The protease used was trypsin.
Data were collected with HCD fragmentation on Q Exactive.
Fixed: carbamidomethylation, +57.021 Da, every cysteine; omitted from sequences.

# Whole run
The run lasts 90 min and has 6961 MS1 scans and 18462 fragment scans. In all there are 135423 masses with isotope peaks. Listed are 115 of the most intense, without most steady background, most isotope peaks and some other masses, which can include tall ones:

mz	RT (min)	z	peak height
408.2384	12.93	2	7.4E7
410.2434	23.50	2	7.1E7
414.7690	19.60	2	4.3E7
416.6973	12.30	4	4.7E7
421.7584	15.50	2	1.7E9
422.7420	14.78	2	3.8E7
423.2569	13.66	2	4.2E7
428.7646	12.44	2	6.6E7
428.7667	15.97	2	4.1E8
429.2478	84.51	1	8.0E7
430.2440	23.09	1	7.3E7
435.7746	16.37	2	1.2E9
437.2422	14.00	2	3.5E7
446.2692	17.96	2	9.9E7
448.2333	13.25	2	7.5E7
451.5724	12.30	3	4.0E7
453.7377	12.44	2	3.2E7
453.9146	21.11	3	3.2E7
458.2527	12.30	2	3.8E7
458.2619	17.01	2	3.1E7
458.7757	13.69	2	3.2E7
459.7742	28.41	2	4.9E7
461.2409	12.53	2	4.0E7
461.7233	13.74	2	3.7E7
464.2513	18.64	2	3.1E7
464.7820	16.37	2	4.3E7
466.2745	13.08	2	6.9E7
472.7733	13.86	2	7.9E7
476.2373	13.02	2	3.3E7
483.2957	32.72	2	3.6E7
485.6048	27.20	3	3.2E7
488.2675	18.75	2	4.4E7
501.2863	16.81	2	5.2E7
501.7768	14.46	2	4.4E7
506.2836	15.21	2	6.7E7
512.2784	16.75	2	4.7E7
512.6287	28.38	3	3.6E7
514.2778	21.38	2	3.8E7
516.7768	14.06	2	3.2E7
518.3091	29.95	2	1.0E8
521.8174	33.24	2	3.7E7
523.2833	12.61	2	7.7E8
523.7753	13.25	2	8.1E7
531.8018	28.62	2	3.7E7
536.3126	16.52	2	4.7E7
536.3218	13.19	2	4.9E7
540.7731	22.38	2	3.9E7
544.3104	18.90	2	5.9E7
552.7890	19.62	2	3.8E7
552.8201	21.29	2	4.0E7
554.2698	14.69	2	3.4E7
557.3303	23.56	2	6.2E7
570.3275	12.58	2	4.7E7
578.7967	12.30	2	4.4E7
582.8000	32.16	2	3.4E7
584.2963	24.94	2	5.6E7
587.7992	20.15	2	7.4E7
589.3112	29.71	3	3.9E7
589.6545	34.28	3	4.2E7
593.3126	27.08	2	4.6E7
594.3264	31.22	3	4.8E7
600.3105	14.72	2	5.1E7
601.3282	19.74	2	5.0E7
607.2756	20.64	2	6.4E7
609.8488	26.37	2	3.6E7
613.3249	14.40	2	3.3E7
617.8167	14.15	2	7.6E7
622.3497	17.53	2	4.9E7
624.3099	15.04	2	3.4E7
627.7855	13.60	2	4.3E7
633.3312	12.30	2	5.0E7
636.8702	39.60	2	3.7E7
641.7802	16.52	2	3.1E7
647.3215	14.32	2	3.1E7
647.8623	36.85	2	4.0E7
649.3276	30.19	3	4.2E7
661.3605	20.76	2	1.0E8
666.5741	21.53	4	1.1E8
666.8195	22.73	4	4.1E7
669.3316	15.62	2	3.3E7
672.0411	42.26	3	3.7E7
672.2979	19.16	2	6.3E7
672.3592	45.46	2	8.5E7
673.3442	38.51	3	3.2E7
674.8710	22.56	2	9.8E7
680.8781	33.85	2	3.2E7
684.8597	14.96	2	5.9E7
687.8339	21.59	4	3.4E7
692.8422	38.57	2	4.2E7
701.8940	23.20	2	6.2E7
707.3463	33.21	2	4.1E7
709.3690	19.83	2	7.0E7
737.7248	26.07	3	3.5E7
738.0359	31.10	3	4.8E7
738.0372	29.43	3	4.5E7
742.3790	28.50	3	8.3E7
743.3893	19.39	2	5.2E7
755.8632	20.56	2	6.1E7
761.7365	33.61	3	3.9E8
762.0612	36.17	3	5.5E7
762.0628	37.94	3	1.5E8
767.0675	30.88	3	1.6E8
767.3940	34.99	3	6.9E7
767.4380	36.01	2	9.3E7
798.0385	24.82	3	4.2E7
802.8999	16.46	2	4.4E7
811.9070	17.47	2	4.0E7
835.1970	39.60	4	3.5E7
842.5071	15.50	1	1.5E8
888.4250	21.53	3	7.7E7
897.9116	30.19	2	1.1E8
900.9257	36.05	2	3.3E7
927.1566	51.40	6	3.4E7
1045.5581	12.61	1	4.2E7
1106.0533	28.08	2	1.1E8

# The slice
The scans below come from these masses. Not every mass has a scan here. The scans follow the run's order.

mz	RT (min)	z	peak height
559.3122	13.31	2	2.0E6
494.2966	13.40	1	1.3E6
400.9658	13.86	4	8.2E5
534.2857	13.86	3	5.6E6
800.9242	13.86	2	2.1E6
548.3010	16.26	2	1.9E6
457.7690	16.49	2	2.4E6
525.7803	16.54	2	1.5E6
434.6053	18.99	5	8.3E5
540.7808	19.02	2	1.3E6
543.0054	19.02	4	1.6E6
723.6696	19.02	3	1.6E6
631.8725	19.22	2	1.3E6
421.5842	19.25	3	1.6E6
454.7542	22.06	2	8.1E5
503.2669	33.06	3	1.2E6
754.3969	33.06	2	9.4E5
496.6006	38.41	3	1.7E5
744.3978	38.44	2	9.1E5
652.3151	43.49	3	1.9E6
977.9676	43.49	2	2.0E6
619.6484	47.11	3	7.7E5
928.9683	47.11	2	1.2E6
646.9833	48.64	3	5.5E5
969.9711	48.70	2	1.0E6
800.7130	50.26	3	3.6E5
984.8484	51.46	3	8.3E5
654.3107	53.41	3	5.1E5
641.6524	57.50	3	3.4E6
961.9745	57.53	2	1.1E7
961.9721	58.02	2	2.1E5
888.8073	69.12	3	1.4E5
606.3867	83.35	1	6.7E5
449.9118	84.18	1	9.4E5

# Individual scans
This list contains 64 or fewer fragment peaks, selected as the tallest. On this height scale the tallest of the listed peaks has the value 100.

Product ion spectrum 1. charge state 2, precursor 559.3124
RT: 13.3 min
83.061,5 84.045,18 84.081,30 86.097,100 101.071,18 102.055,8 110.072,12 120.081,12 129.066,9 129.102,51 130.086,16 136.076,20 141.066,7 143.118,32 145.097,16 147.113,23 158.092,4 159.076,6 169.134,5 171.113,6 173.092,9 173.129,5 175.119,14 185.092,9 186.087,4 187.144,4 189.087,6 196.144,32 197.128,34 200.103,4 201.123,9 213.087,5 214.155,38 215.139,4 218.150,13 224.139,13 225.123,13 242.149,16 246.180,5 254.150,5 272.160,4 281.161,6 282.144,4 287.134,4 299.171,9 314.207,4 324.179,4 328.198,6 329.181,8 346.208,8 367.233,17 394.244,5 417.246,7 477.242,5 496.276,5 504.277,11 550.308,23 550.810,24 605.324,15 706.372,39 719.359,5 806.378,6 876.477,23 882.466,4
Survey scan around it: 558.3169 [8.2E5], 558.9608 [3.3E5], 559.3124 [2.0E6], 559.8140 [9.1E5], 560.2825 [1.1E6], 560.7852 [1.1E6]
Possible identities:
* QLGITTSAQAK	high, 90%
Fragment ions:
- immonium Q-17, 84.045
- immonium K-17, 84.081
- immonium L/I, 86.097
- a1, 101.071
- y1-18, 129.102
- y1-17, 130.086
- internal SA-18, 141.066
- internal LG-28, 143.118
- y1, 147.113
- internal SA, 159.076
- internal LG, 171.113
- internal IT-28, 187.144
- internal TS, 189.087
- internal IT-18, 197.128
- internal AQ, 200.103
- y2-17, 201.123
- a2, 214.155
- internal IT, 215.139
- y2, 218.150
- b2-18, 224.139
- b2-17, 225.123
- b2, 242.149
- internal GIT-18, 254.150
- internal GIT, 272.160
- b3-18, 281.161
- b3-17, 282.144
- internal SAQ, 287.134
- b3, 299.171
- y3-18, 328.198
- y3-17, 329.181
- y3, 346.208
- b4-18, 394.244
- y4, 417.246
- b5-17, 496.276
- y5, 504.277
- precursor-18^2, 550.308
- precursor-18^2 isotope, 550.810
- y6, 605.324
- y7, 706.372
- y9, 876.477
- b9-18, 882.466

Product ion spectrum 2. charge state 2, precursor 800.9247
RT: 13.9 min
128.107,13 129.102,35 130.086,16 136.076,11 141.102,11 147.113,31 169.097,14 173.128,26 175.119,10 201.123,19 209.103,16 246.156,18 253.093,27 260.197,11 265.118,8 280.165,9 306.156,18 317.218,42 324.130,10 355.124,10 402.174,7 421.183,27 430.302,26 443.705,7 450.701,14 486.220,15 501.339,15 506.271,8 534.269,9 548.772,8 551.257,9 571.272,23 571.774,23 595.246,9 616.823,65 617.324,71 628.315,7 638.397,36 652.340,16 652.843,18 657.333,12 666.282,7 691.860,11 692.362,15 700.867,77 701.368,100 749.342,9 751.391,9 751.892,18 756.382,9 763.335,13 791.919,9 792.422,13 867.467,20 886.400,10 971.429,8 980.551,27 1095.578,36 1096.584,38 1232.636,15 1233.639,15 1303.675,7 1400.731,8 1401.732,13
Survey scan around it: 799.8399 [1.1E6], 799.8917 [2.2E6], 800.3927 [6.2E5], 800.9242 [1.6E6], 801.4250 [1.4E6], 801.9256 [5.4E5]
Possible identities:
* VTPAHDINDHALGLK	very high, 99%
Fragment ions:
- y1-18, 129.102
- y1-17, 130.086
- internal PA-28, 141.102
- y1, 147.113
- internal PA, 169.097
- a2, 173.128
- b2, 201.123
- internal AH, 209.103
- internal HD, 253.093
- y2, 260.197
- b3-18, 280.165
- internal PAH, 306.156
- y3, 317.218
- internal AHD, 324.130
- internal PAHD, 421.183
- y4, 430.302
- y5, 501.339
- b5, 506.271
- internal PAHDI, 534.269
- y11^2, 616.823
- y11^2 isotope, 617.324
- y6, 638.397
- y12^2, 652.340
- y12^2 isotope, 652.843
- y13-18^2, 691.860
- y13-18^2 isotope, 692.362
- y13^2, 700.867
- y13^2 isotope, 701.368
- y14^2, 751.391
- precursor-18^2, 791.919
- precursor-18^2 isotope, 792.422
- y8, 867.467
- y9, 980.551
- y10, 1095.578
- y10 isotope, 1096.584
- y11, 1232.636
- y11 isotope, 1233.639
- y12, 1303.675
- y13, 1400.731

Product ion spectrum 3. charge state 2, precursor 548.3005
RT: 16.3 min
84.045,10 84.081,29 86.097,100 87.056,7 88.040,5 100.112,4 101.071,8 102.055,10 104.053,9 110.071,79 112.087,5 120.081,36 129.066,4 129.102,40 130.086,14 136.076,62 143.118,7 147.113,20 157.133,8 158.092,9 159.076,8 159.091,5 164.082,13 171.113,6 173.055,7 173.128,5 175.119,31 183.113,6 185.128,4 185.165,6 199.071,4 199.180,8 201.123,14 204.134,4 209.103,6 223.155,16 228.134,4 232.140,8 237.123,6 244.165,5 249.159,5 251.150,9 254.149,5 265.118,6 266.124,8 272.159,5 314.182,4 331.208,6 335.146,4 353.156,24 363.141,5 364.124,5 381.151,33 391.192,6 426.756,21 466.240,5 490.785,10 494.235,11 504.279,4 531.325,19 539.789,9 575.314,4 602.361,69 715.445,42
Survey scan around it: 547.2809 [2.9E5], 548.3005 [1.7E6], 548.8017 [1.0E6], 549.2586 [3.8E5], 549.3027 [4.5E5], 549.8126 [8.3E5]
Possible identities:
* N(deam)GAHIASIVGR	very high, 99%
Fragment ions:
- immonium L/I, 86.097
- a1, 88.040
- internal GA-28, 101.071
- immonium H, 110.071
- immonium R-17, 112.087
- internal GA, 129.066
- internal IA-28, 157.133
- y1-17, 158.092
- internal AS, 159.076
- b2, 173.055
- internal SI-28, 173.128
- y1, 175.119
- internal SI-18, 183.113
- internal IA, 185.128
- internal SI, 201.123
- internal AH, 209.103
- internal HI-28, 223.155
- y2, 232.140
- internal HI, 251.150
- internal IAS-18, 254.149
- internal GAH, 266.124
- internal IAS, 272.159
- y3-17, 314.182
- y3, 331.208
- a4, 353.156
- b4-18, 363.141
- b4-17, 364.124
- b4, 381.151
- y8^2, 426.756
- a5, 466.240
- y10^2, 490.785
- b5, 494.235
- y5, 531.325
- precursor-17^2, 539.789
- y6, 602.361
- y7, 715.445

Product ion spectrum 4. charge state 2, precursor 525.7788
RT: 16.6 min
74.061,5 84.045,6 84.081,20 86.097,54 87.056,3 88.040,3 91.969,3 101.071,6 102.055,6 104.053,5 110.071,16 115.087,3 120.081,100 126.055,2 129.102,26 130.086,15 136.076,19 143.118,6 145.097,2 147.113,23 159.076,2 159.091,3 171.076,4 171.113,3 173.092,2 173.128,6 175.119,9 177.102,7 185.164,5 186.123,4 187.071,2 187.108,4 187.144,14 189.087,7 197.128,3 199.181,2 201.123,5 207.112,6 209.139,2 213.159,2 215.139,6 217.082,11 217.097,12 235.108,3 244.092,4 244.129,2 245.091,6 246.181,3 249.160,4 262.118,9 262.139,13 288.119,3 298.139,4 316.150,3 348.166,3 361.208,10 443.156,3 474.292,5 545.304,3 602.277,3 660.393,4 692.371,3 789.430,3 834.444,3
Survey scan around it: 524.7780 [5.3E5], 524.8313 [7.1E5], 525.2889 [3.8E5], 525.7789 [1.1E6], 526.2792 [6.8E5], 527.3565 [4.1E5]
Possible identities:
* FNESVIVDK	very high, 99%
Fragment ions:
- immonium E-18, 84.045
- immonium K-17, 84.081
- immonium L/I, 86.097
- immonium N, 87.056
- immonium D, 88.040
- immonium E, 102.055
- immonium F, 120.081
- y1-18, 129.102
- y1-17, 130.086
- y1, 147.113
- internal VI-28, 185.164
- internal SV, 187.108
- internal ES-28, 189.087
- internal VI, 213.159
- internal ES, 217.082
- internal NE, 244.092
- y2-18, 244.129
- b2-17, 245.091
- b2, 262.118
- y2, 262.139
- internal ESV-18, 298.139
- internal ESV, 316.150
- y3, 361.208
- y4, 474.292
- y6, 660.393
- y7, 789.430

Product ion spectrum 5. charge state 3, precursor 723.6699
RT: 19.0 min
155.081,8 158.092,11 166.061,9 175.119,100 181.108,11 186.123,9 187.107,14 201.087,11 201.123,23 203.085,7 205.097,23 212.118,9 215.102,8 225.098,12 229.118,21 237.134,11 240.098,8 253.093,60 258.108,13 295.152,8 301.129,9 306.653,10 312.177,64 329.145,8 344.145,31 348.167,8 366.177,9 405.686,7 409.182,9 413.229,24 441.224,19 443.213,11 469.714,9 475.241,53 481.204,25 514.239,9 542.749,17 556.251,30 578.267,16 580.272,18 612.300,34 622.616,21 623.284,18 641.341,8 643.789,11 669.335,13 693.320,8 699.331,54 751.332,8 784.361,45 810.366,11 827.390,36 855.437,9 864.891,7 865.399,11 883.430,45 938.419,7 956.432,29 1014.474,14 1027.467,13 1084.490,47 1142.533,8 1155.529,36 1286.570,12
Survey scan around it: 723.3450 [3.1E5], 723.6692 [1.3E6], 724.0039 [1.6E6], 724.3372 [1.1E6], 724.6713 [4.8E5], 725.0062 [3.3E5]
Possible identities:
* FGVHDIDVMAGAEQSHYHR	very high, 99%
Fragment ions:
- y1-17, 158.092
- y1, 175.119
- internal DV-28, 187.107
- internal AE, 201.087
- internal DI-28, 201.123
- internal MA, 203.085
- b2, 205.097
- internal DV, 215.102
- internal SH, 225.098
- internal DI, 229.118
- internal VH, 237.134
- internal EQ-18, 240.098
- internal HD, 253.093
- internal EQ, 258.108
- y2-17, 295.152
- internal HY, 301.129
- y4^2, 306.653
- y2, 312.177
- internal AEQ, 329.145
- internal DID, 344.145
- internal HDI, 366.177
- y6-17^2, 405.686
- internal GVHD, 409.182
- a4, 413.229
- b4, 441.224
- internal DIDV, 443.213
- y7-18^2, 469.714
- y3, 475.241
- internal HDID, 481.204
- y8^2, 514.239
- y9^2, 542.749
- b5, 556.251
- y10^2, 578.267
- y4, 612.300
- y16^3, 622.616
- a6, 641.341
- y11^2, 643.789
- b6, 669.335
- y12^2, 693.320
- y5, 699.331
- b7, 784.361
- y6-17, 810.366
- y6, 827.390
- a8, 855.437
- y15^2, 864.891
- y15^2 isotope, 865.399
- b8, 883.430
- y7-18, 938.419
- y7, 956.432
- b9, 1014.474
- y8, 1027.467
- y9, 1084.490
- b11, 1142.533
- y10, 1155.529
- y11, 1286.570

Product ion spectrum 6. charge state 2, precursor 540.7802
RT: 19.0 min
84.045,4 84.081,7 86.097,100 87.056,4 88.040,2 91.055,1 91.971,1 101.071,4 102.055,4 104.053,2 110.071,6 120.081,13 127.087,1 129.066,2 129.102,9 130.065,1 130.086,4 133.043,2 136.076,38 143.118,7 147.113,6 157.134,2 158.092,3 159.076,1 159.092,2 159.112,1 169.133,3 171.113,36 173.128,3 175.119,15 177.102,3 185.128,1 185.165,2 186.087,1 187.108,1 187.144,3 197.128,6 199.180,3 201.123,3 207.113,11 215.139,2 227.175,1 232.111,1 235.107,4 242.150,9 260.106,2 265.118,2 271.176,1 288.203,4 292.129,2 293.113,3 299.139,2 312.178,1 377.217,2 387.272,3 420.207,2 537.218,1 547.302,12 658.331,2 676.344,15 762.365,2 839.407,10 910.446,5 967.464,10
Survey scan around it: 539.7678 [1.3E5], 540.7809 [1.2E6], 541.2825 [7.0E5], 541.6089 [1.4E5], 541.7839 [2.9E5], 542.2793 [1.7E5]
Possible identities:
* LGAYECVLR	very high, 99%
Fragment ions:
- immonium E-18, 84.045
- immonium L/I, 86.097
- internal GA-28, 101.071
- immonium E, 102.055
- internal GA, 129.066
- immonium C(cam), 133.043
- immonium Y, 136.076
- a2, 143.118
- y1-17, 158.092
- b2, 171.113
- y1, 175.119
- internal AY-28, 207.113
- internal CV-28, 232.111
- internal AY, 235.107
- b3, 242.150
- internal CV, 260.106
- internal YE-28, 265.118
- y2-17, 271.176
- y2, 288.203
- internal GAY, 292.129
- internal YE, 293.113
- y3, 387.272
- y6^2, 420.207
- y4, 547.302
- y5-18, 658.331
- y5, 676.344
- y6, 839.407
- y7, 910.446
- y8, 967.464

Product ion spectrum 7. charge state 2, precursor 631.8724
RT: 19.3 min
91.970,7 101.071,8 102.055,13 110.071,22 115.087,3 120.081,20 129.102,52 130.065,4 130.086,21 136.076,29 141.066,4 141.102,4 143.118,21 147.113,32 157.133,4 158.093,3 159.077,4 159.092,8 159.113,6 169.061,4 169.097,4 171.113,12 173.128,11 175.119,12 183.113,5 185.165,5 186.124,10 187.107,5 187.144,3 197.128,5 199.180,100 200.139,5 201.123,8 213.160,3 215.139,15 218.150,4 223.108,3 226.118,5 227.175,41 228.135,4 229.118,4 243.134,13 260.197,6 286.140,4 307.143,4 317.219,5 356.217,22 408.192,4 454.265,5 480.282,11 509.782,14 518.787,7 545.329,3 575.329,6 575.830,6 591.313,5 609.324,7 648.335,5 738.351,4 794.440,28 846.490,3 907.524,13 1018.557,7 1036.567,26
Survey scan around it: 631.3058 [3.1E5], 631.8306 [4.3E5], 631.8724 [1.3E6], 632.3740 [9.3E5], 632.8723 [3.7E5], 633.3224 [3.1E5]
Possible identities:
* LIEIGKEYGLK	very high, 99%
Fragment ions:
- immonium E, 102.055
- y1-18, 129.102
- y1-17, 130.086
- immonium Y, 136.076
- internal IG-28, 143.118
- y1, 147.113
- internal IG, 171.113
- internal GK, 186.124
- a2, 199.180
- internal IE-28, 215.139
- b2, 227.175
- internal IE, 243.134
- y2, 260.197
- y3, 317.219
- b3, 356.217
- y8^2, 454.265
- y4, 480.282
- y9-18^2, 509.782
- y9^2, 518.787
- y10^2, 575.329
- y10^2 isotope, 575.830
- y5-18, 591.313
- y5, 609.324
- y7, 794.440
- y8, 907.524
- y9-18, 1018.557
- y9, 1036.567

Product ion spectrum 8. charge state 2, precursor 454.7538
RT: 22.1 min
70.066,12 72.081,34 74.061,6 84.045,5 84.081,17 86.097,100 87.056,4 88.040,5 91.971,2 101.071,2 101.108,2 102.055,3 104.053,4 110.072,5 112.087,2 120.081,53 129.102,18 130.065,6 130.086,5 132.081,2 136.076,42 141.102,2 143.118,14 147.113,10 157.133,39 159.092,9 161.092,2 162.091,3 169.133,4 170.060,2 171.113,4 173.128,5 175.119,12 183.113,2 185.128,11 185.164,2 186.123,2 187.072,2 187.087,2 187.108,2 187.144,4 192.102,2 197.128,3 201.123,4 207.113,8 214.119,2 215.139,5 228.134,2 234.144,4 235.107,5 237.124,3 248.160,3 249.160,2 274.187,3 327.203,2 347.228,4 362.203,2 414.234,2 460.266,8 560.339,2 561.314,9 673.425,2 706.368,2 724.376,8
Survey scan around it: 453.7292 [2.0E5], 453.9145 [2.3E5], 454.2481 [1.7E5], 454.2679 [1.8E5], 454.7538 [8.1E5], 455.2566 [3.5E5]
Possible identities:
* ALYTWVR	low, 60%
Fragment ions:
- immonium V, 72.081
- immonium T, 74.061
- immonium L/I, 86.097
- immonium R-17, 112.087
- immonium Y, 136.076
- a2, 157.133
- immonium W, 159.092
- y1, 175.119
- b2, 185.128
- y2, 274.187
- y3, 460.266
- y4, 561.314
- y5-18, 706.368
- y5, 724.376

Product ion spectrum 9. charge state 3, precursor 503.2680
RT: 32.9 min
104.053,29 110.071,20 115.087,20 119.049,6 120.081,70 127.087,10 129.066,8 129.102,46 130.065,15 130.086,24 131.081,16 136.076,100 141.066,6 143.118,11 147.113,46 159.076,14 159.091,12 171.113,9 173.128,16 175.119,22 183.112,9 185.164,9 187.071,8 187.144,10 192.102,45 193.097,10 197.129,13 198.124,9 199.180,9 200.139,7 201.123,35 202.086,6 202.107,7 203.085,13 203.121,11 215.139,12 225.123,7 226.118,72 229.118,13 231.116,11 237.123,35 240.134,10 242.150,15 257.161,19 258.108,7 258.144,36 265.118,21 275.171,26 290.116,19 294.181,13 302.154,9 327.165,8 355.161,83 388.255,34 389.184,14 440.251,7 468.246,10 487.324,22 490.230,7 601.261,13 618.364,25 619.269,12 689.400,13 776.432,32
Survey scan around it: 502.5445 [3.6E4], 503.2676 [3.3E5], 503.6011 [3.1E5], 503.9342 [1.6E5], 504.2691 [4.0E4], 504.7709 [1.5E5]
Possible identities:
* YTPQEISAMVLQK	very high, 99%
Fragment ions:
- immonium M, 104.053
- y1-18, 129.102
- y1-17, 130.086
- immonium Y, 136.076
- y1, 147.113
- a2, 237.123
- y2-18, 257.161
- y2-17, 258.144
- b2, 265.118
- y2, 275.171
- internal SAM, 290.116
- internal AMV, 302.154
- internal TPQ, 327.165
- internal PQE, 355.161
- y3, 388.255
- internal SAMV, 389.184
- internal PQEI, 468.246
- y4, 487.324
- b4, 490.230
- b5-18, 601.261
- y5, 618.364
- b5, 619.269
- y6, 689.400
- y7, 776.432

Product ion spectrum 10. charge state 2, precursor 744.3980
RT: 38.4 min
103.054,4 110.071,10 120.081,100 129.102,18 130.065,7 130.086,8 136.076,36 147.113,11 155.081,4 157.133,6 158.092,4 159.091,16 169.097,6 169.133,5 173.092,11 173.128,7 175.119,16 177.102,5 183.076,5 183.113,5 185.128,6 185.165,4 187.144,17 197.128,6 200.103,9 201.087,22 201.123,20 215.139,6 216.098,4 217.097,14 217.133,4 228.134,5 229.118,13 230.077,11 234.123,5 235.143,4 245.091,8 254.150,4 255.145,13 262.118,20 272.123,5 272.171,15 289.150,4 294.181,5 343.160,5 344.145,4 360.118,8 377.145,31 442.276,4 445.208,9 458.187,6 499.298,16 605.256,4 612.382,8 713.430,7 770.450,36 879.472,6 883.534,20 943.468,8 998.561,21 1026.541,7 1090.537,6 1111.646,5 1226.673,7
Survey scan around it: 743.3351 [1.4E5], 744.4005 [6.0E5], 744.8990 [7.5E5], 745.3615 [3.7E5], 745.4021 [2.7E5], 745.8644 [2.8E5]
Possible identities:
* FNDLDLGTIGGLPR	very high, 99%
Fragment ions:
- immonium F, 120.081
- y1-17, 158.092
- y1, 175.119
- internal TI-28, 187.144
- internal TI-18, 197.128
- internal DL-28, 201.123
- internal TI, 215.139
- internal IGG, 228.134
- internal DL, 229.118
- internal ND, 230.077
- a2, 234.123
- b2-17, 245.091
- y2-17, 255.145
- b2, 262.118
- y2, 272.171
- internal NDL, 343.160
- internal DLD, 344.145
- b3-17, 360.118
- b3, 377.145
- y4, 442.276
- internal NDLD, 458.187
- y5, 499.298
- b5, 605.256
- y6, 612.382
- y7, 713.430
- y8, 770.450
- y9, 883.534
- y10, 998.561
- y11, 1111.646
- y12, 1226.673

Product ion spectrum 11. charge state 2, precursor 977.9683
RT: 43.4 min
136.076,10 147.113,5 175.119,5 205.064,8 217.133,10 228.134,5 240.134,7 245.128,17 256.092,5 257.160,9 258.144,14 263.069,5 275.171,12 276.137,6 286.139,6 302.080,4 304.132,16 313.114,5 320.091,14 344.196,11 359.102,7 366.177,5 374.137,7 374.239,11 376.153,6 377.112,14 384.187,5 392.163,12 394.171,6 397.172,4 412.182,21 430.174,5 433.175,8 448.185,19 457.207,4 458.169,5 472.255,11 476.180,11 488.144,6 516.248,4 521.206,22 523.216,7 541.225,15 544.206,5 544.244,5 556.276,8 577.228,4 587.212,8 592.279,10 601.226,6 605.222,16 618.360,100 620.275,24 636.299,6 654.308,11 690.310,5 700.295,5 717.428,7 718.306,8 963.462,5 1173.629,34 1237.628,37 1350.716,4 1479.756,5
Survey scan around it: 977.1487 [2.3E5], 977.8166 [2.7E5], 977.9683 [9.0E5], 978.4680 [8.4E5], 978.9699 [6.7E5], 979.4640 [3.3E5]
Possible identities:
* GDM(ox)GVEIPFM(ox)EVPFVQK	very high, 99%
Fragment ions:
- y1, 147.113
- internal M(ox)G, 205.064
- internal PF-28, 217.133
- internal VQ, 228.134
- internal PF, 245.128
- b3-64, 256.092
- y2-18, 257.160
- y2-17, 258.144
- internal DM(ox), 263.069
- y2, 275.171
- internal GVE, 286.139
- b3-18, 302.080
- internal M(ox)GV, 304.132
- b4-64, 313.114
- b3, 320.091
- internal VPF, 344.196
- b4-18, 359.102
- y3, 374.239
- internal M(ox)EV, 376.153
- b4, 377.112
- internal PFM(ox), 392.163
- b5-64, 412.182
- internal M(ox)GVE, 433.175
- a5, 448.185
- b5-18, 458.169
- internal PFVQ, 472.255
- b5, 476.180
- internal PFM(ox)E, 521.206
- b6-64, 541.225
- a6, 577.228
- b6-18, 587.212
- b6, 605.222
- y5, 618.360
- internal PFM(ox)EV, 620.275
- b7-64, 654.308
- a7, 690.310
- b7-18, 700.295
- y6, 717.428
- b7, 718.306
- y10-64, 1173.629
- y10, 1237.628
- y11, 1350.716
- y12, 1479.756

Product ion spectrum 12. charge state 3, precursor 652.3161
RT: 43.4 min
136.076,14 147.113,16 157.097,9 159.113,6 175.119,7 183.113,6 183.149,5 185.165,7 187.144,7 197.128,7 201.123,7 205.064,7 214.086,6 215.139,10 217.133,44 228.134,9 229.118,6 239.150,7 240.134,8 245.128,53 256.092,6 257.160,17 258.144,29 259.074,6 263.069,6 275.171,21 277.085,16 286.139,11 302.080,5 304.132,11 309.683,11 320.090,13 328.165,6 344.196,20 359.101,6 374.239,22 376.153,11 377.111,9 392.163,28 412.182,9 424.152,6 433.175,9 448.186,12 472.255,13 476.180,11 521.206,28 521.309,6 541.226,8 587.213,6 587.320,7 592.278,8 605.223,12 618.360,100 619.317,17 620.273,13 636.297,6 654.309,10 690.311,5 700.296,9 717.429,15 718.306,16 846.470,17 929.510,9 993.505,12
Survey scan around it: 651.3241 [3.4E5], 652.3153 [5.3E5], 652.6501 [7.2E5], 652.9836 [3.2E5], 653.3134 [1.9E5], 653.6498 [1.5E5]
Same neutral mass as scan 11, at another charge and at about the same time. Shared peaks include scan 11's b5, b6, b7, y1, y2, y3, y5 and y6.
Possible identities:
* GDM(ox)GVEIPFM(ox)EVPFVQK	very high, 99%
Fragment ions:
- y1, 147.113
- internal GV, 157.097
- internal VP, 197.128
- internal VE-28, 201.123
- internal M(ox)G, 205.064
- internal PF-28, 217.133
- internal VQ, 228.134
- internal VE, 229.118
- internal PF, 245.128
- b3-64, 256.092
- y2-18, 257.160
- y2-17, 258.144
- internal M(ox)E-18, 259.074
- internal DM(ox), 263.069
- y2, 275.171
- internal M(ox)E, 277.085
- internal GVE, 286.139
- b3-18, 302.080
- internal M(ox)GV, 304.132
- y5^2, 309.683
- b3, 320.090
- internal VPF, 344.196
- b4-18, 359.101
- y3, 374.239
- internal M(ox)EV, 376.153
- b4, 377.111
- internal PFM(ox), 392.163
- b5-64, 412.182
- internal FM(ox)E, 424.152
- internal M(ox)GVE, 433.175
- a5, 448.186
- internal PFVQ, 472.255
- b5, 476.180
- internal PFM(ox)E, 521.206
- y4, 521.309
- b6-64, 541.226
- b6-18, 587.213
- y10-64^2, 587.320
- b6, 605.223
- y5, 618.360
- y10^2, 619.317
- internal PFM(ox)EV, 620.273
- b7-64, 654.309
- a7, 690.311
- b7-18, 700.296
- y6, 717.429
- b7, 718.306
- y7, 846.470
- y8-64, 929.510
- y8, 993.505

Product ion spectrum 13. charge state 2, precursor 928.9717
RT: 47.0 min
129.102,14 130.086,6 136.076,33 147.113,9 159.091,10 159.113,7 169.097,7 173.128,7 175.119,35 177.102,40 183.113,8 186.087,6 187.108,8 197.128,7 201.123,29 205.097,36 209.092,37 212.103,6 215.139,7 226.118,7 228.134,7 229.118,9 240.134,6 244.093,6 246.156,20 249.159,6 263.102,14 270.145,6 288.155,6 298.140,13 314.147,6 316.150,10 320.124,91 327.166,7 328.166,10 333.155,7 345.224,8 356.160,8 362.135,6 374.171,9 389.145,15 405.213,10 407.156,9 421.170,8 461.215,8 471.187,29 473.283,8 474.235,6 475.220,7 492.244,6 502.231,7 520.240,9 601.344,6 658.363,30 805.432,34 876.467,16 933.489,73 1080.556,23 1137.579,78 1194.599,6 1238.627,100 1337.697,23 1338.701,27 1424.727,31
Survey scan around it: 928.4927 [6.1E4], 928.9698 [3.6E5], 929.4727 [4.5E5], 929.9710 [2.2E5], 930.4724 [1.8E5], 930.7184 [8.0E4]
Possible identities:
* GFDLSVTGFGAFGQQVAR	very high, 99%
Fragment ions:
- internal SV-28, 159.113
- internal SV-18, 169.097
- internal LS-28, 173.128
- y1, 175.119
- a2, 177.102
- internal LS-18, 183.113
- internal GQ, 186.087
- internal SV, 187.108
- internal LS, 201.123
- b2, 205.097
- internal QV, 228.134
- internal DL, 229.118
- y2, 246.156
- internal FD, 263.102
- internal SVT-18, 270.145
- internal SVT, 288.155
- internal DLS-18, 298.140
- internal GQQ, 314.147
- internal DLS, 316.150
- b3, 320.124
- internal FGQ, 333.155
- y3, 345.224
- internal VTGF, 405.213
- internal FGQQ, 461.215
- y4, 473.283
- a5, 492.244
- b5-18, 502.231
- b5, 520.240
- y5, 601.344
- y6, 658.363
- y7, 805.432
- y8, 876.467
- y9, 933.489
- y10, 1080.556
- y11, 1137.579
- y12, 1238.627
- y13, 1337.697
- y13 isotope, 1338.701
- y14, 1424.727

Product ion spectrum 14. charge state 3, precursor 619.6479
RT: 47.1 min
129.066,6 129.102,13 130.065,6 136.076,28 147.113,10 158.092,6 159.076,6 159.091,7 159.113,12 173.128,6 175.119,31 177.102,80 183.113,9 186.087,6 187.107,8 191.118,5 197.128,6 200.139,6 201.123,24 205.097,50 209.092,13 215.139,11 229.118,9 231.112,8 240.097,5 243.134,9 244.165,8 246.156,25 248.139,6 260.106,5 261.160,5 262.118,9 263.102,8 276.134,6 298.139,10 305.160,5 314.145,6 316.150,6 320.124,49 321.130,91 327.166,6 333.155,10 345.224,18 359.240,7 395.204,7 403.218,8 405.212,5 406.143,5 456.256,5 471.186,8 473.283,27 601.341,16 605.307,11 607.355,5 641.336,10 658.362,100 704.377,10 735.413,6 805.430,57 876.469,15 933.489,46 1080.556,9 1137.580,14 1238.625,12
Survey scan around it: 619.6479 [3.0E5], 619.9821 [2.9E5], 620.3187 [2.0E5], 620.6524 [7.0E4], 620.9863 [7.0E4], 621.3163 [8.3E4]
The same neutral mass as scan 13, at another charge and at about the same time. The peaks in common include that scan's y5, y6, y7, y8, y9, y10, y11 and y12.
Possible identities:
* GFDLSVTGFGAFGQQVAR	very high, 99%
Fragment ions:
- internal GA, 129.066
- y1-17, 158.092
- internal TG, 159.076
- internal SV-28, 159.113
- internal LS-28, 173.128
- y1, 175.119
- a2, 177.102
- internal LS-18, 183.113
- internal GQ, 186.087
- internal SV, 187.107
- internal LS, 201.123
- b2, 205.097
- internal DL, 229.118
- y2, 246.156
- internal GFG, 262.118
- internal FD, 263.102
- internal FGA, 276.134
- internal DLS-18, 298.139
- internal GQQ, 314.145
- internal DLS, 316.150
- b3, 320.124
- internal FGQ, 333.155
- y3, 345.224
- y7^2, 403.218
- internal VTGF, 405.212
- y4-17, 456.256
- y4, 473.283
- y5, 601.341
- y6-17, 641.336
- y6, 658.362
- y7, 805.430
- y8, 876.469
- y9, 933.489
- y10, 1080.556
- y11, 1137.580
- y12, 1238.625

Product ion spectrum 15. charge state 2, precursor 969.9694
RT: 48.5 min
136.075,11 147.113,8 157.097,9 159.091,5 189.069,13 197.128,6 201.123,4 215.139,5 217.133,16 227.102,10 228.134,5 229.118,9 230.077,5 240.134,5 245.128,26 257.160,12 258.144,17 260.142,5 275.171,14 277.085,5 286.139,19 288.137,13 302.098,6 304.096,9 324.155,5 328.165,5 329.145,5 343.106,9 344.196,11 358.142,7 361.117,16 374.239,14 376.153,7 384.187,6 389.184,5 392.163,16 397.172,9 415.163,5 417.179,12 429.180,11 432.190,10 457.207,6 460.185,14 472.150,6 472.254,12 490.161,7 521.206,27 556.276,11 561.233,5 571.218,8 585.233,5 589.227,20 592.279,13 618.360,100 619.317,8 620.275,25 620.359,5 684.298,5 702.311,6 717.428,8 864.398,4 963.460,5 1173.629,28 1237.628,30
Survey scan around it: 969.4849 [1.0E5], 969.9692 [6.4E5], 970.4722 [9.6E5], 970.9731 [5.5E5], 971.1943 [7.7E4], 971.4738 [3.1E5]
Compared with scan 11, this peptide measures about 16.00 Da lighter. Shared peaks include that scan's y1, y2, y3, y5, y6 and y10. Moved by the same mass: that scan's b3 to 304.096, b4 to 361.117, b5 to 460.185, b6 to 589.227, b7 to 702.311.
Possible identities:
* GDMGVEIPFM(ox)EVPFVQK	very high, 99%
Fragment ions:
- y1, 147.113
- y2-18, 257.160
- y2-17, 258.144
- y2, 275.171
- internal GVE, 286.139
- internal MGV, 288.137
- b3, 304.096
- b4-18, 343.106
- internal VPF, 344.196
- internal M(ox)EV-18, 358.142
- b4, 361.117
- y3, 374.239
- internal M(ox)EV, 376.153
- internal PFM(ox), 392.163
- internal MGVE, 417.179
- a5, 432.190
- b5, 460.185
- internal PFVQ, 472.254
- internal PFM(ox)E, 521.206
- a6, 561.233
- b6-18, 571.218
- b6, 589.227
- y5, 618.360
- y10^2, 619.317
- internal PFM(ox)EV, 620.275
- b7-18, 684.298
- b7, 702.311
- y6, 717.428
- y10-64, 1173.629
- y10, 1237.628

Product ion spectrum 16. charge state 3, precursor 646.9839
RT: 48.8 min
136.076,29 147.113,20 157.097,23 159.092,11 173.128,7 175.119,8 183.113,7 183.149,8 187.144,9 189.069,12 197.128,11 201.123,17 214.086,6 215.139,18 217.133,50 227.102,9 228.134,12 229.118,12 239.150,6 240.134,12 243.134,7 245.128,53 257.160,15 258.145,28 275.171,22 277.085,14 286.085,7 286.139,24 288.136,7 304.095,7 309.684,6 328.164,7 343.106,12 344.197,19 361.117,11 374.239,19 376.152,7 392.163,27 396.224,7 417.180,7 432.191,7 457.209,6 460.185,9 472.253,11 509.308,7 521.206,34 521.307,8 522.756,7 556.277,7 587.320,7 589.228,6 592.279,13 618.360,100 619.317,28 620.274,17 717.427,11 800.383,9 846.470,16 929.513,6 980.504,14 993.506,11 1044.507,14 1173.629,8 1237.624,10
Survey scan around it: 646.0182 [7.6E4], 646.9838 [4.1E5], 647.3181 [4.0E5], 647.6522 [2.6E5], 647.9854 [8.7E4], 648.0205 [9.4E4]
The same neutral mass as scan 15, at another charge and at about the same time. The peaks in common include that scan's b6, y1, y2, y3, y5, y6, y10 and y10^2.
Possible identities:
* GDMGVEIPFM(ox)EVPFVQK	very high, 99%
Fragment ions:
- y1, 147.113
- y2-18, 257.160
- y2-17, 258.145
- y2, 275.171
- b3-18, 286.085
- internal GVE, 286.139
- internal MGV, 288.136
- b3, 304.095
- y5^2, 309.684
- b4-18, 343.106
- internal VPF, 344.197
- b4, 361.117
- y3, 374.239
- internal M(ox)EV, 376.152
- internal PFM(ox), 392.163
- internal MGVE, 417.180
- a5, 432.191
- b5, 460.185
- internal PFVQ, 472.253
- internal PFM(ox)E, 521.206
- y4, 521.307
- y10-64^2, 587.320
- b6, 589.228
- y5, 618.360
- y10^2, 619.317
- internal PFM(ox)EV, 620.274
- y6, 717.427
- y7, 846.470
- y8-64, 929.513
- y8, 993.506
- y10-64, 1173.629
- y10, 1237.624

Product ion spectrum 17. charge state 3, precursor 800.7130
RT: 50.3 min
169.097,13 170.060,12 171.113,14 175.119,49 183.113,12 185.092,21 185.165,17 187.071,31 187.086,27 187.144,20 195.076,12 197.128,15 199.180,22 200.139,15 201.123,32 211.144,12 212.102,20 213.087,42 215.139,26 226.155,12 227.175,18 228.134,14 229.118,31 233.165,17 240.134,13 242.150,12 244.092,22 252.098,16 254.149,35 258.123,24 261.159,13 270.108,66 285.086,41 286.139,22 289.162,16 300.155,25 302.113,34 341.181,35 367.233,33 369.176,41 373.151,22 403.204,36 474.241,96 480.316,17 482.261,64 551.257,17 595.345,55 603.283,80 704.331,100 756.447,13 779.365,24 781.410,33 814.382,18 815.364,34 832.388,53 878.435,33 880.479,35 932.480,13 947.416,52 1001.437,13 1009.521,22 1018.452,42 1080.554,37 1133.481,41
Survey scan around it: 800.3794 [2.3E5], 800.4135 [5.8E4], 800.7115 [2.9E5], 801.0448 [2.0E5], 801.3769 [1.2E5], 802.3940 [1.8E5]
Possible identities:
* DPGVLIGEVEAWDADQTEANNR selected as M+1	very high, 99%
Fragment ions:
- internal IG, 171.113
- y1, 175.119
- a2, 185.092
- internal GE, 187.071
- b2-18, 195.076
- internal LI-28, 199.180
- internal EV-28, 201.123
- b2, 213.087
- internal LI, 227.175
- internal EV, 229.118
- internal DQ, 244.092
- b3-18, 252.098
- internal PGV, 254.149
- internal AW, 258.123
- b3, 270.108
- internal GEV, 286.139
- y2, 289.162
- internal IGE, 300.155
- internal WD, 302.113
- a4, 341.181
- internal PGVL, 367.233
- b4, 369.176
- internal AWD, 373.151
- y3, 403.204
- y4, 474.241
- internal PGVLI, 480.316
- b5, 482.261
- b6, 595.345
- y5, 603.283
- y6, 704.331
- b8, 781.410
- y7-18, 814.382
- y7-17, 815.364
- y7, 832.388
- b9, 880.479
- y8, 947.416
- b10, 1009.521
- y9, 1018.452
- b11, 1080.554
- y10, 1133.481

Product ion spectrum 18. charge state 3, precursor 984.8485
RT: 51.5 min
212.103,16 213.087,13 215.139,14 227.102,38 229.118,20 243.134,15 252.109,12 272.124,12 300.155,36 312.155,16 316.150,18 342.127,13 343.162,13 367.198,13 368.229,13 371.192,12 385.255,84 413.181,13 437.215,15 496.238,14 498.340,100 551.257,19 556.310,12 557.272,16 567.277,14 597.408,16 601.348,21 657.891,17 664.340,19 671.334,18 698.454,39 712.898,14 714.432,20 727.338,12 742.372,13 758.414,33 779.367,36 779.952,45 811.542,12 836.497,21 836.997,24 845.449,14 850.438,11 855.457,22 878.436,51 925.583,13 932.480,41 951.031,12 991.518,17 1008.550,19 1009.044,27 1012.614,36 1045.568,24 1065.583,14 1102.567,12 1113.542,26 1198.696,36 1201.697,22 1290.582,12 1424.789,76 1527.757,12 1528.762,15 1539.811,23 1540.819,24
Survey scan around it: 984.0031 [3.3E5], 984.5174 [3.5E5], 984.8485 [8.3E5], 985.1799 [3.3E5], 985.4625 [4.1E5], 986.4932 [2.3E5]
Possible identities:
* AIDAGKDAIEEVTVDPEWSNLTVLPLR selected as M+1	very high, 99%
Fragment ions:
- internal DP, 213.087
- internal LT, 215.139
- internal PE, 227.102
- internal ID, 229.118
- internal IE, 243.134
- b3, 300.155
- internal VDP, 312.155
- internal TVD, 316.150
- internal DPE, 342.127
- y3-17, 368.229
- b4, 371.192
- y3, 385.255
- internal PEW, 413.181
- y4, 498.340
- b6, 556.310
- b11^2, 557.272
- y5, 597.408
- b7, 671.334
- y6, 698.454
- y12^2, 712.898
- internal PEWSNL, 727.338
- b8, 742.372
- y7, 811.542
- b9, 855.457
- y8, 925.583
- y9, 1012.614
- b11, 1113.542
- y10, 1198.696
- y12, 1424.789
- b15, 1527.757
- b15 isotope, 1528.762
- y13, 1539.811
- y13 isotope, 1540.819

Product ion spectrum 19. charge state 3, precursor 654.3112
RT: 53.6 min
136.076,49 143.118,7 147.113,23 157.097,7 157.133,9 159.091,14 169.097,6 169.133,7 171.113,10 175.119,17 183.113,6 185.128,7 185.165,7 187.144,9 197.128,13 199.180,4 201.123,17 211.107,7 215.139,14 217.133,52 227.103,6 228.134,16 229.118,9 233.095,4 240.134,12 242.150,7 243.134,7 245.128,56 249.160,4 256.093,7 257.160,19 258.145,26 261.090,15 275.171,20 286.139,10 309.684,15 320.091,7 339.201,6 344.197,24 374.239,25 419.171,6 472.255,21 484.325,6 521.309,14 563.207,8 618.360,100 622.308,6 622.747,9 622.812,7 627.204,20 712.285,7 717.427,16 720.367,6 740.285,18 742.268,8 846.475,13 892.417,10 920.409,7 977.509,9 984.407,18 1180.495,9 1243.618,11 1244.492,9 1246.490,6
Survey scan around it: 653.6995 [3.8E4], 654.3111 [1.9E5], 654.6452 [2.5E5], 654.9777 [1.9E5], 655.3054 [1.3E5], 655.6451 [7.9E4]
Relative to scan 12, the neutral mass is about 5.99 Da heavier. The peaks in common include scan 12's y1, y2, y3, y4, y5, y5^2, y6 and y7.
Possible identities:
* GDM(ox)GVEIPFMEVPFVQK + a sodium ion in place of a proton (+21.982 Da) (site open)	high, 90%
Fragment ions:
- y1, 147.113
- b3-64, 256.093
- y2-18, 257.160
- y2-17, 258.145
- y2, 275.171
- y5^2, 309.684
- b3, 320.091
- internal VPF, 344.197
- y3, 374.239
- internal PFVQ, 472.255
- y4, 521.309
- b6-64, 563.207
- y5, 618.360
- b6, 627.204
- y6, 717.427
- b7, 740.285
- y7, 846.475
- b9-64, 920.409
- y8, 977.509
- b9, 984.407
- b11-64, 1180.495
- b11, 1244.492

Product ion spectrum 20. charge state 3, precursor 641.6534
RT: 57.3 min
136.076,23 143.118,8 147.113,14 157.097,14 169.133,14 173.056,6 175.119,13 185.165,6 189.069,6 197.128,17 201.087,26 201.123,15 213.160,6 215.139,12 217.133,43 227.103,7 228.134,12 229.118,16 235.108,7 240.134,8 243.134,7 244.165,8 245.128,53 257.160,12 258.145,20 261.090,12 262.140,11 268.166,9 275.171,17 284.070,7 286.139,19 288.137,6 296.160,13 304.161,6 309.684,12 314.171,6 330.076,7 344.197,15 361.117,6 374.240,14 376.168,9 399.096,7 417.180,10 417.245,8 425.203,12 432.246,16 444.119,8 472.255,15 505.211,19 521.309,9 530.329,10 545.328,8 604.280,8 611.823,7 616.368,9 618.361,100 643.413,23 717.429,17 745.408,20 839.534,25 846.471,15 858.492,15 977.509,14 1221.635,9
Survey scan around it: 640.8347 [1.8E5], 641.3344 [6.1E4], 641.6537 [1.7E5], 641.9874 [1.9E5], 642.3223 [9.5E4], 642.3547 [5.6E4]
Compared with scan 15, the neutral mass is about 15.99 Da lighter. Recurring here: that scan's b4, y1, y2, y3, y5 and y6. Moved by the same mass: that scan's y10 to 1221.635.
Possible identities:
* GDMGVEIPFMEVPFVQK	very high, 99%
Fragment ions:
- y1, 147.113
- b2, 173.056
- y2-18, 257.160
- y2-17, 258.145
- y2, 275.171
- internal GVE, 286.139
- internal MGV, 288.137
- y5^2, 309.684
- internal VPF, 344.197
- b4, 361.117
- y3, 374.240
- internal PFM, 376.168
- internal MGVE, 417.180
- internal PFVQ, 472.255
- internal PFME, 505.211
- y4, 521.309
- internal PFMEV, 604.280
- y5, 618.361
- y6, 717.429
- y7, 846.471
- y8, 977.509
- y10, 1221.635

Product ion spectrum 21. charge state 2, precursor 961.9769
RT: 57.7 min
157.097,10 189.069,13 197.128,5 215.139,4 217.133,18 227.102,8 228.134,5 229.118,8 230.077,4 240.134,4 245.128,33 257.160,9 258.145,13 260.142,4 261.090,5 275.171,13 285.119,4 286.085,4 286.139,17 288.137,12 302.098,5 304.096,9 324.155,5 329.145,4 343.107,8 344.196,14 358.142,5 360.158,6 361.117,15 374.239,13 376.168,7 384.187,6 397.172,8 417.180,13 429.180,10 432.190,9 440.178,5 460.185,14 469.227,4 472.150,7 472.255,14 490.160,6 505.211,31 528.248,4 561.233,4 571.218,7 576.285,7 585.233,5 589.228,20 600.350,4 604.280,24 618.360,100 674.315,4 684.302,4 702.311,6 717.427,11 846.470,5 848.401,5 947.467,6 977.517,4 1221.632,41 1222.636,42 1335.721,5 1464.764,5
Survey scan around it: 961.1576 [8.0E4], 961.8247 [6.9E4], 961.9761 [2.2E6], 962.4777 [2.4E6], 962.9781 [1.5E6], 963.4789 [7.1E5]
Same neutral mass as scan 20, at another charge and at about the same time. Recurring here: that scan's b4, y2, y3, y5, y6, y7, y8 and y10.
Possible identities:
* GDMGVEIPFMEVPFVQK	very high, 99%
Fragment ions:
- y2-18, 257.160
- y2-17, 258.145
- y2, 275.171
- b3-18, 286.085
- internal GVE, 286.139
- internal MGV, 288.137
- b3, 304.096
- b4-18, 343.107
- internal VPF, 344.196
- internal MEV, 360.158
- b4, 361.117
- y3, 374.239
- internal PFM, 376.168
- internal MGVE, 417.180
- a5, 432.190
- b5, 460.185
- internal PFVQ, 472.255
- internal PFME, 505.211
- a6, 561.233
- b6-18, 571.218
- b6, 589.228
- internal PFMEV, 604.280
- y5, 618.360
- a7, 674.315
- b7-18, 684.302
- b7, 702.311
- y6, 717.427
- y7, 846.470
- y8, 977.517
- y10, 1221.632
- y10 isotope, 1222.636

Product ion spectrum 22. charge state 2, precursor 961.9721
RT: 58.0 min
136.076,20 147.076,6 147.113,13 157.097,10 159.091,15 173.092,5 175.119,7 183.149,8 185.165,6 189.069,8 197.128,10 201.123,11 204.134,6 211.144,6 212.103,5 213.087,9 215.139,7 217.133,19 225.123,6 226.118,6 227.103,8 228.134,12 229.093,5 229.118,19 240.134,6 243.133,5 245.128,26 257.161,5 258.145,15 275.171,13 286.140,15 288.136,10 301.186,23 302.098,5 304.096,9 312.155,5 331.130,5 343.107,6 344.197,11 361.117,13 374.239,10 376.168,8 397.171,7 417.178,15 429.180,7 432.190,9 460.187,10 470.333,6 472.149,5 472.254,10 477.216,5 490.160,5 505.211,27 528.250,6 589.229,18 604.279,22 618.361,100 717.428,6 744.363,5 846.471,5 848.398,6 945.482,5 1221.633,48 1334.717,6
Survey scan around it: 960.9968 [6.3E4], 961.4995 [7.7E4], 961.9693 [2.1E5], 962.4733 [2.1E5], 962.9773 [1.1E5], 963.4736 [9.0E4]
The same neutral mass as scan 20, in a different charge state. The peaks in common include that scan's b4, y1, y2, y3, y5, y6, y7 and y10.
Possible identities:
* GDMGVEIPFMEVPFVQK	very high, 99%
Fragment ions:
- y1, 147.113
- y2-18, 257.161
- y2-17, 258.145
- y2, 275.171
- internal GVE, 286.140
- internal MGV, 288.136
- b3, 304.096
- b4-18, 343.107
- internal VPF, 344.197
- b4, 361.117
- y3, 374.239
- internal PFM, 376.168
- internal MGVE, 417.178
- a5, 432.190
- b5, 460.187
- internal PFVQ, 472.254
- internal PFME, 505.211
- b6, 589.229
- internal PFMEV, 604.279
- y5, 618.361
- y6, 717.428
- y7, 846.471
- y10, 1221.633
- y11, 1334.717

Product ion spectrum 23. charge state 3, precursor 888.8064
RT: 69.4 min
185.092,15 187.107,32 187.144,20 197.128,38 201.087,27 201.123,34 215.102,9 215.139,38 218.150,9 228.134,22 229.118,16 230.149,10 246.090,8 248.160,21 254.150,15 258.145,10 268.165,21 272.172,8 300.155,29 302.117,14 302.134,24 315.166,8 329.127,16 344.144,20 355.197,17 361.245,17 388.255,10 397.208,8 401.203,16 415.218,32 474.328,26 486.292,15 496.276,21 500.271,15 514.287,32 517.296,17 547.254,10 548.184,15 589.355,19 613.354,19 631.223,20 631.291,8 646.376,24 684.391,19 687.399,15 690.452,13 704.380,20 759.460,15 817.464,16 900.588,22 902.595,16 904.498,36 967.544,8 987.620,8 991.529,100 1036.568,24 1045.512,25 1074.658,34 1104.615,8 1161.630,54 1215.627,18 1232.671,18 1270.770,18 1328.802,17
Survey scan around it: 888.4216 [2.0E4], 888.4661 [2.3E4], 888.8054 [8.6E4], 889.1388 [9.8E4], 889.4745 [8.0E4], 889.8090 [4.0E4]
Possible identities: no confident match

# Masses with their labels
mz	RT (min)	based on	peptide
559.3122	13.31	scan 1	QLGITTSAQAK
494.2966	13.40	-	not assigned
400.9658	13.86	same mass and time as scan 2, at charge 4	VTPAHDINDHALGLK
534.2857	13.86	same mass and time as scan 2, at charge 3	VTPAHDINDHALGLK
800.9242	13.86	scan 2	VTPAHDINDHALGLK
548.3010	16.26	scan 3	N(deam)GAHIASIVGR
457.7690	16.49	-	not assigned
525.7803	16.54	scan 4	FNESVIVDK
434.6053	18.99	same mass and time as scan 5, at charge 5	FGVHDIDVMAGAEQSHYHR
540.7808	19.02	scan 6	LGAYECVLR
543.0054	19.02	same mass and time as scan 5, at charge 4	FGVHDIDVMAGAEQSHYHR
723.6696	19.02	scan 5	FGVHDIDVMAGAEQSHYHR
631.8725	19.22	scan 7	LIEIGKEYGLK
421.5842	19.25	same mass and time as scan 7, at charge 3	LIEIGKEYGLK
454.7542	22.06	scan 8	ALYTWVR (uncertain)
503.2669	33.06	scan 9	YTPQEISAMVLQK
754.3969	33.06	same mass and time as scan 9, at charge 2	YTPQEISAMVLQK
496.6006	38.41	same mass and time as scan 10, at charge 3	FNDLDLGTIGGLPR
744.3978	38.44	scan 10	FNDLDLGTIGGLPR
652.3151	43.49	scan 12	GDM(ox)GVEIPFM(ox)EVPFVQK
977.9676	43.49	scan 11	GDM(ox)GVEIPFM(ox)EVPFVQK
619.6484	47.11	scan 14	GFDLSVTGFGAFGQQVAR
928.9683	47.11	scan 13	GFDLSVTGFGAFGQQVAR
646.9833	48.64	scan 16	GDMGVEIPFM(ox)EVPFVQK
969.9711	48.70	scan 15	GDMGVEIPFM(ox)EVPFVQK
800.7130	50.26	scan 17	DPGVLIGEVEAWDADQTEANNR selected as M+1
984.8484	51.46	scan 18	AIDAGKDAIEEVTVDPEWSNLTVLPLR selected as M+1
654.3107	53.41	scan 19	GDM(ox)GVEIPFMEVPFVQK + a sodium ion in place of a proton (+21.982 Da) (site open)
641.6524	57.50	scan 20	GDMGVEIPFMEVPFVQK
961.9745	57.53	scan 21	GDMGVEIPFMEVPFVQK
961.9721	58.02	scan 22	GDMGVEIPFMEVPFVQK
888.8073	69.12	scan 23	not assigned
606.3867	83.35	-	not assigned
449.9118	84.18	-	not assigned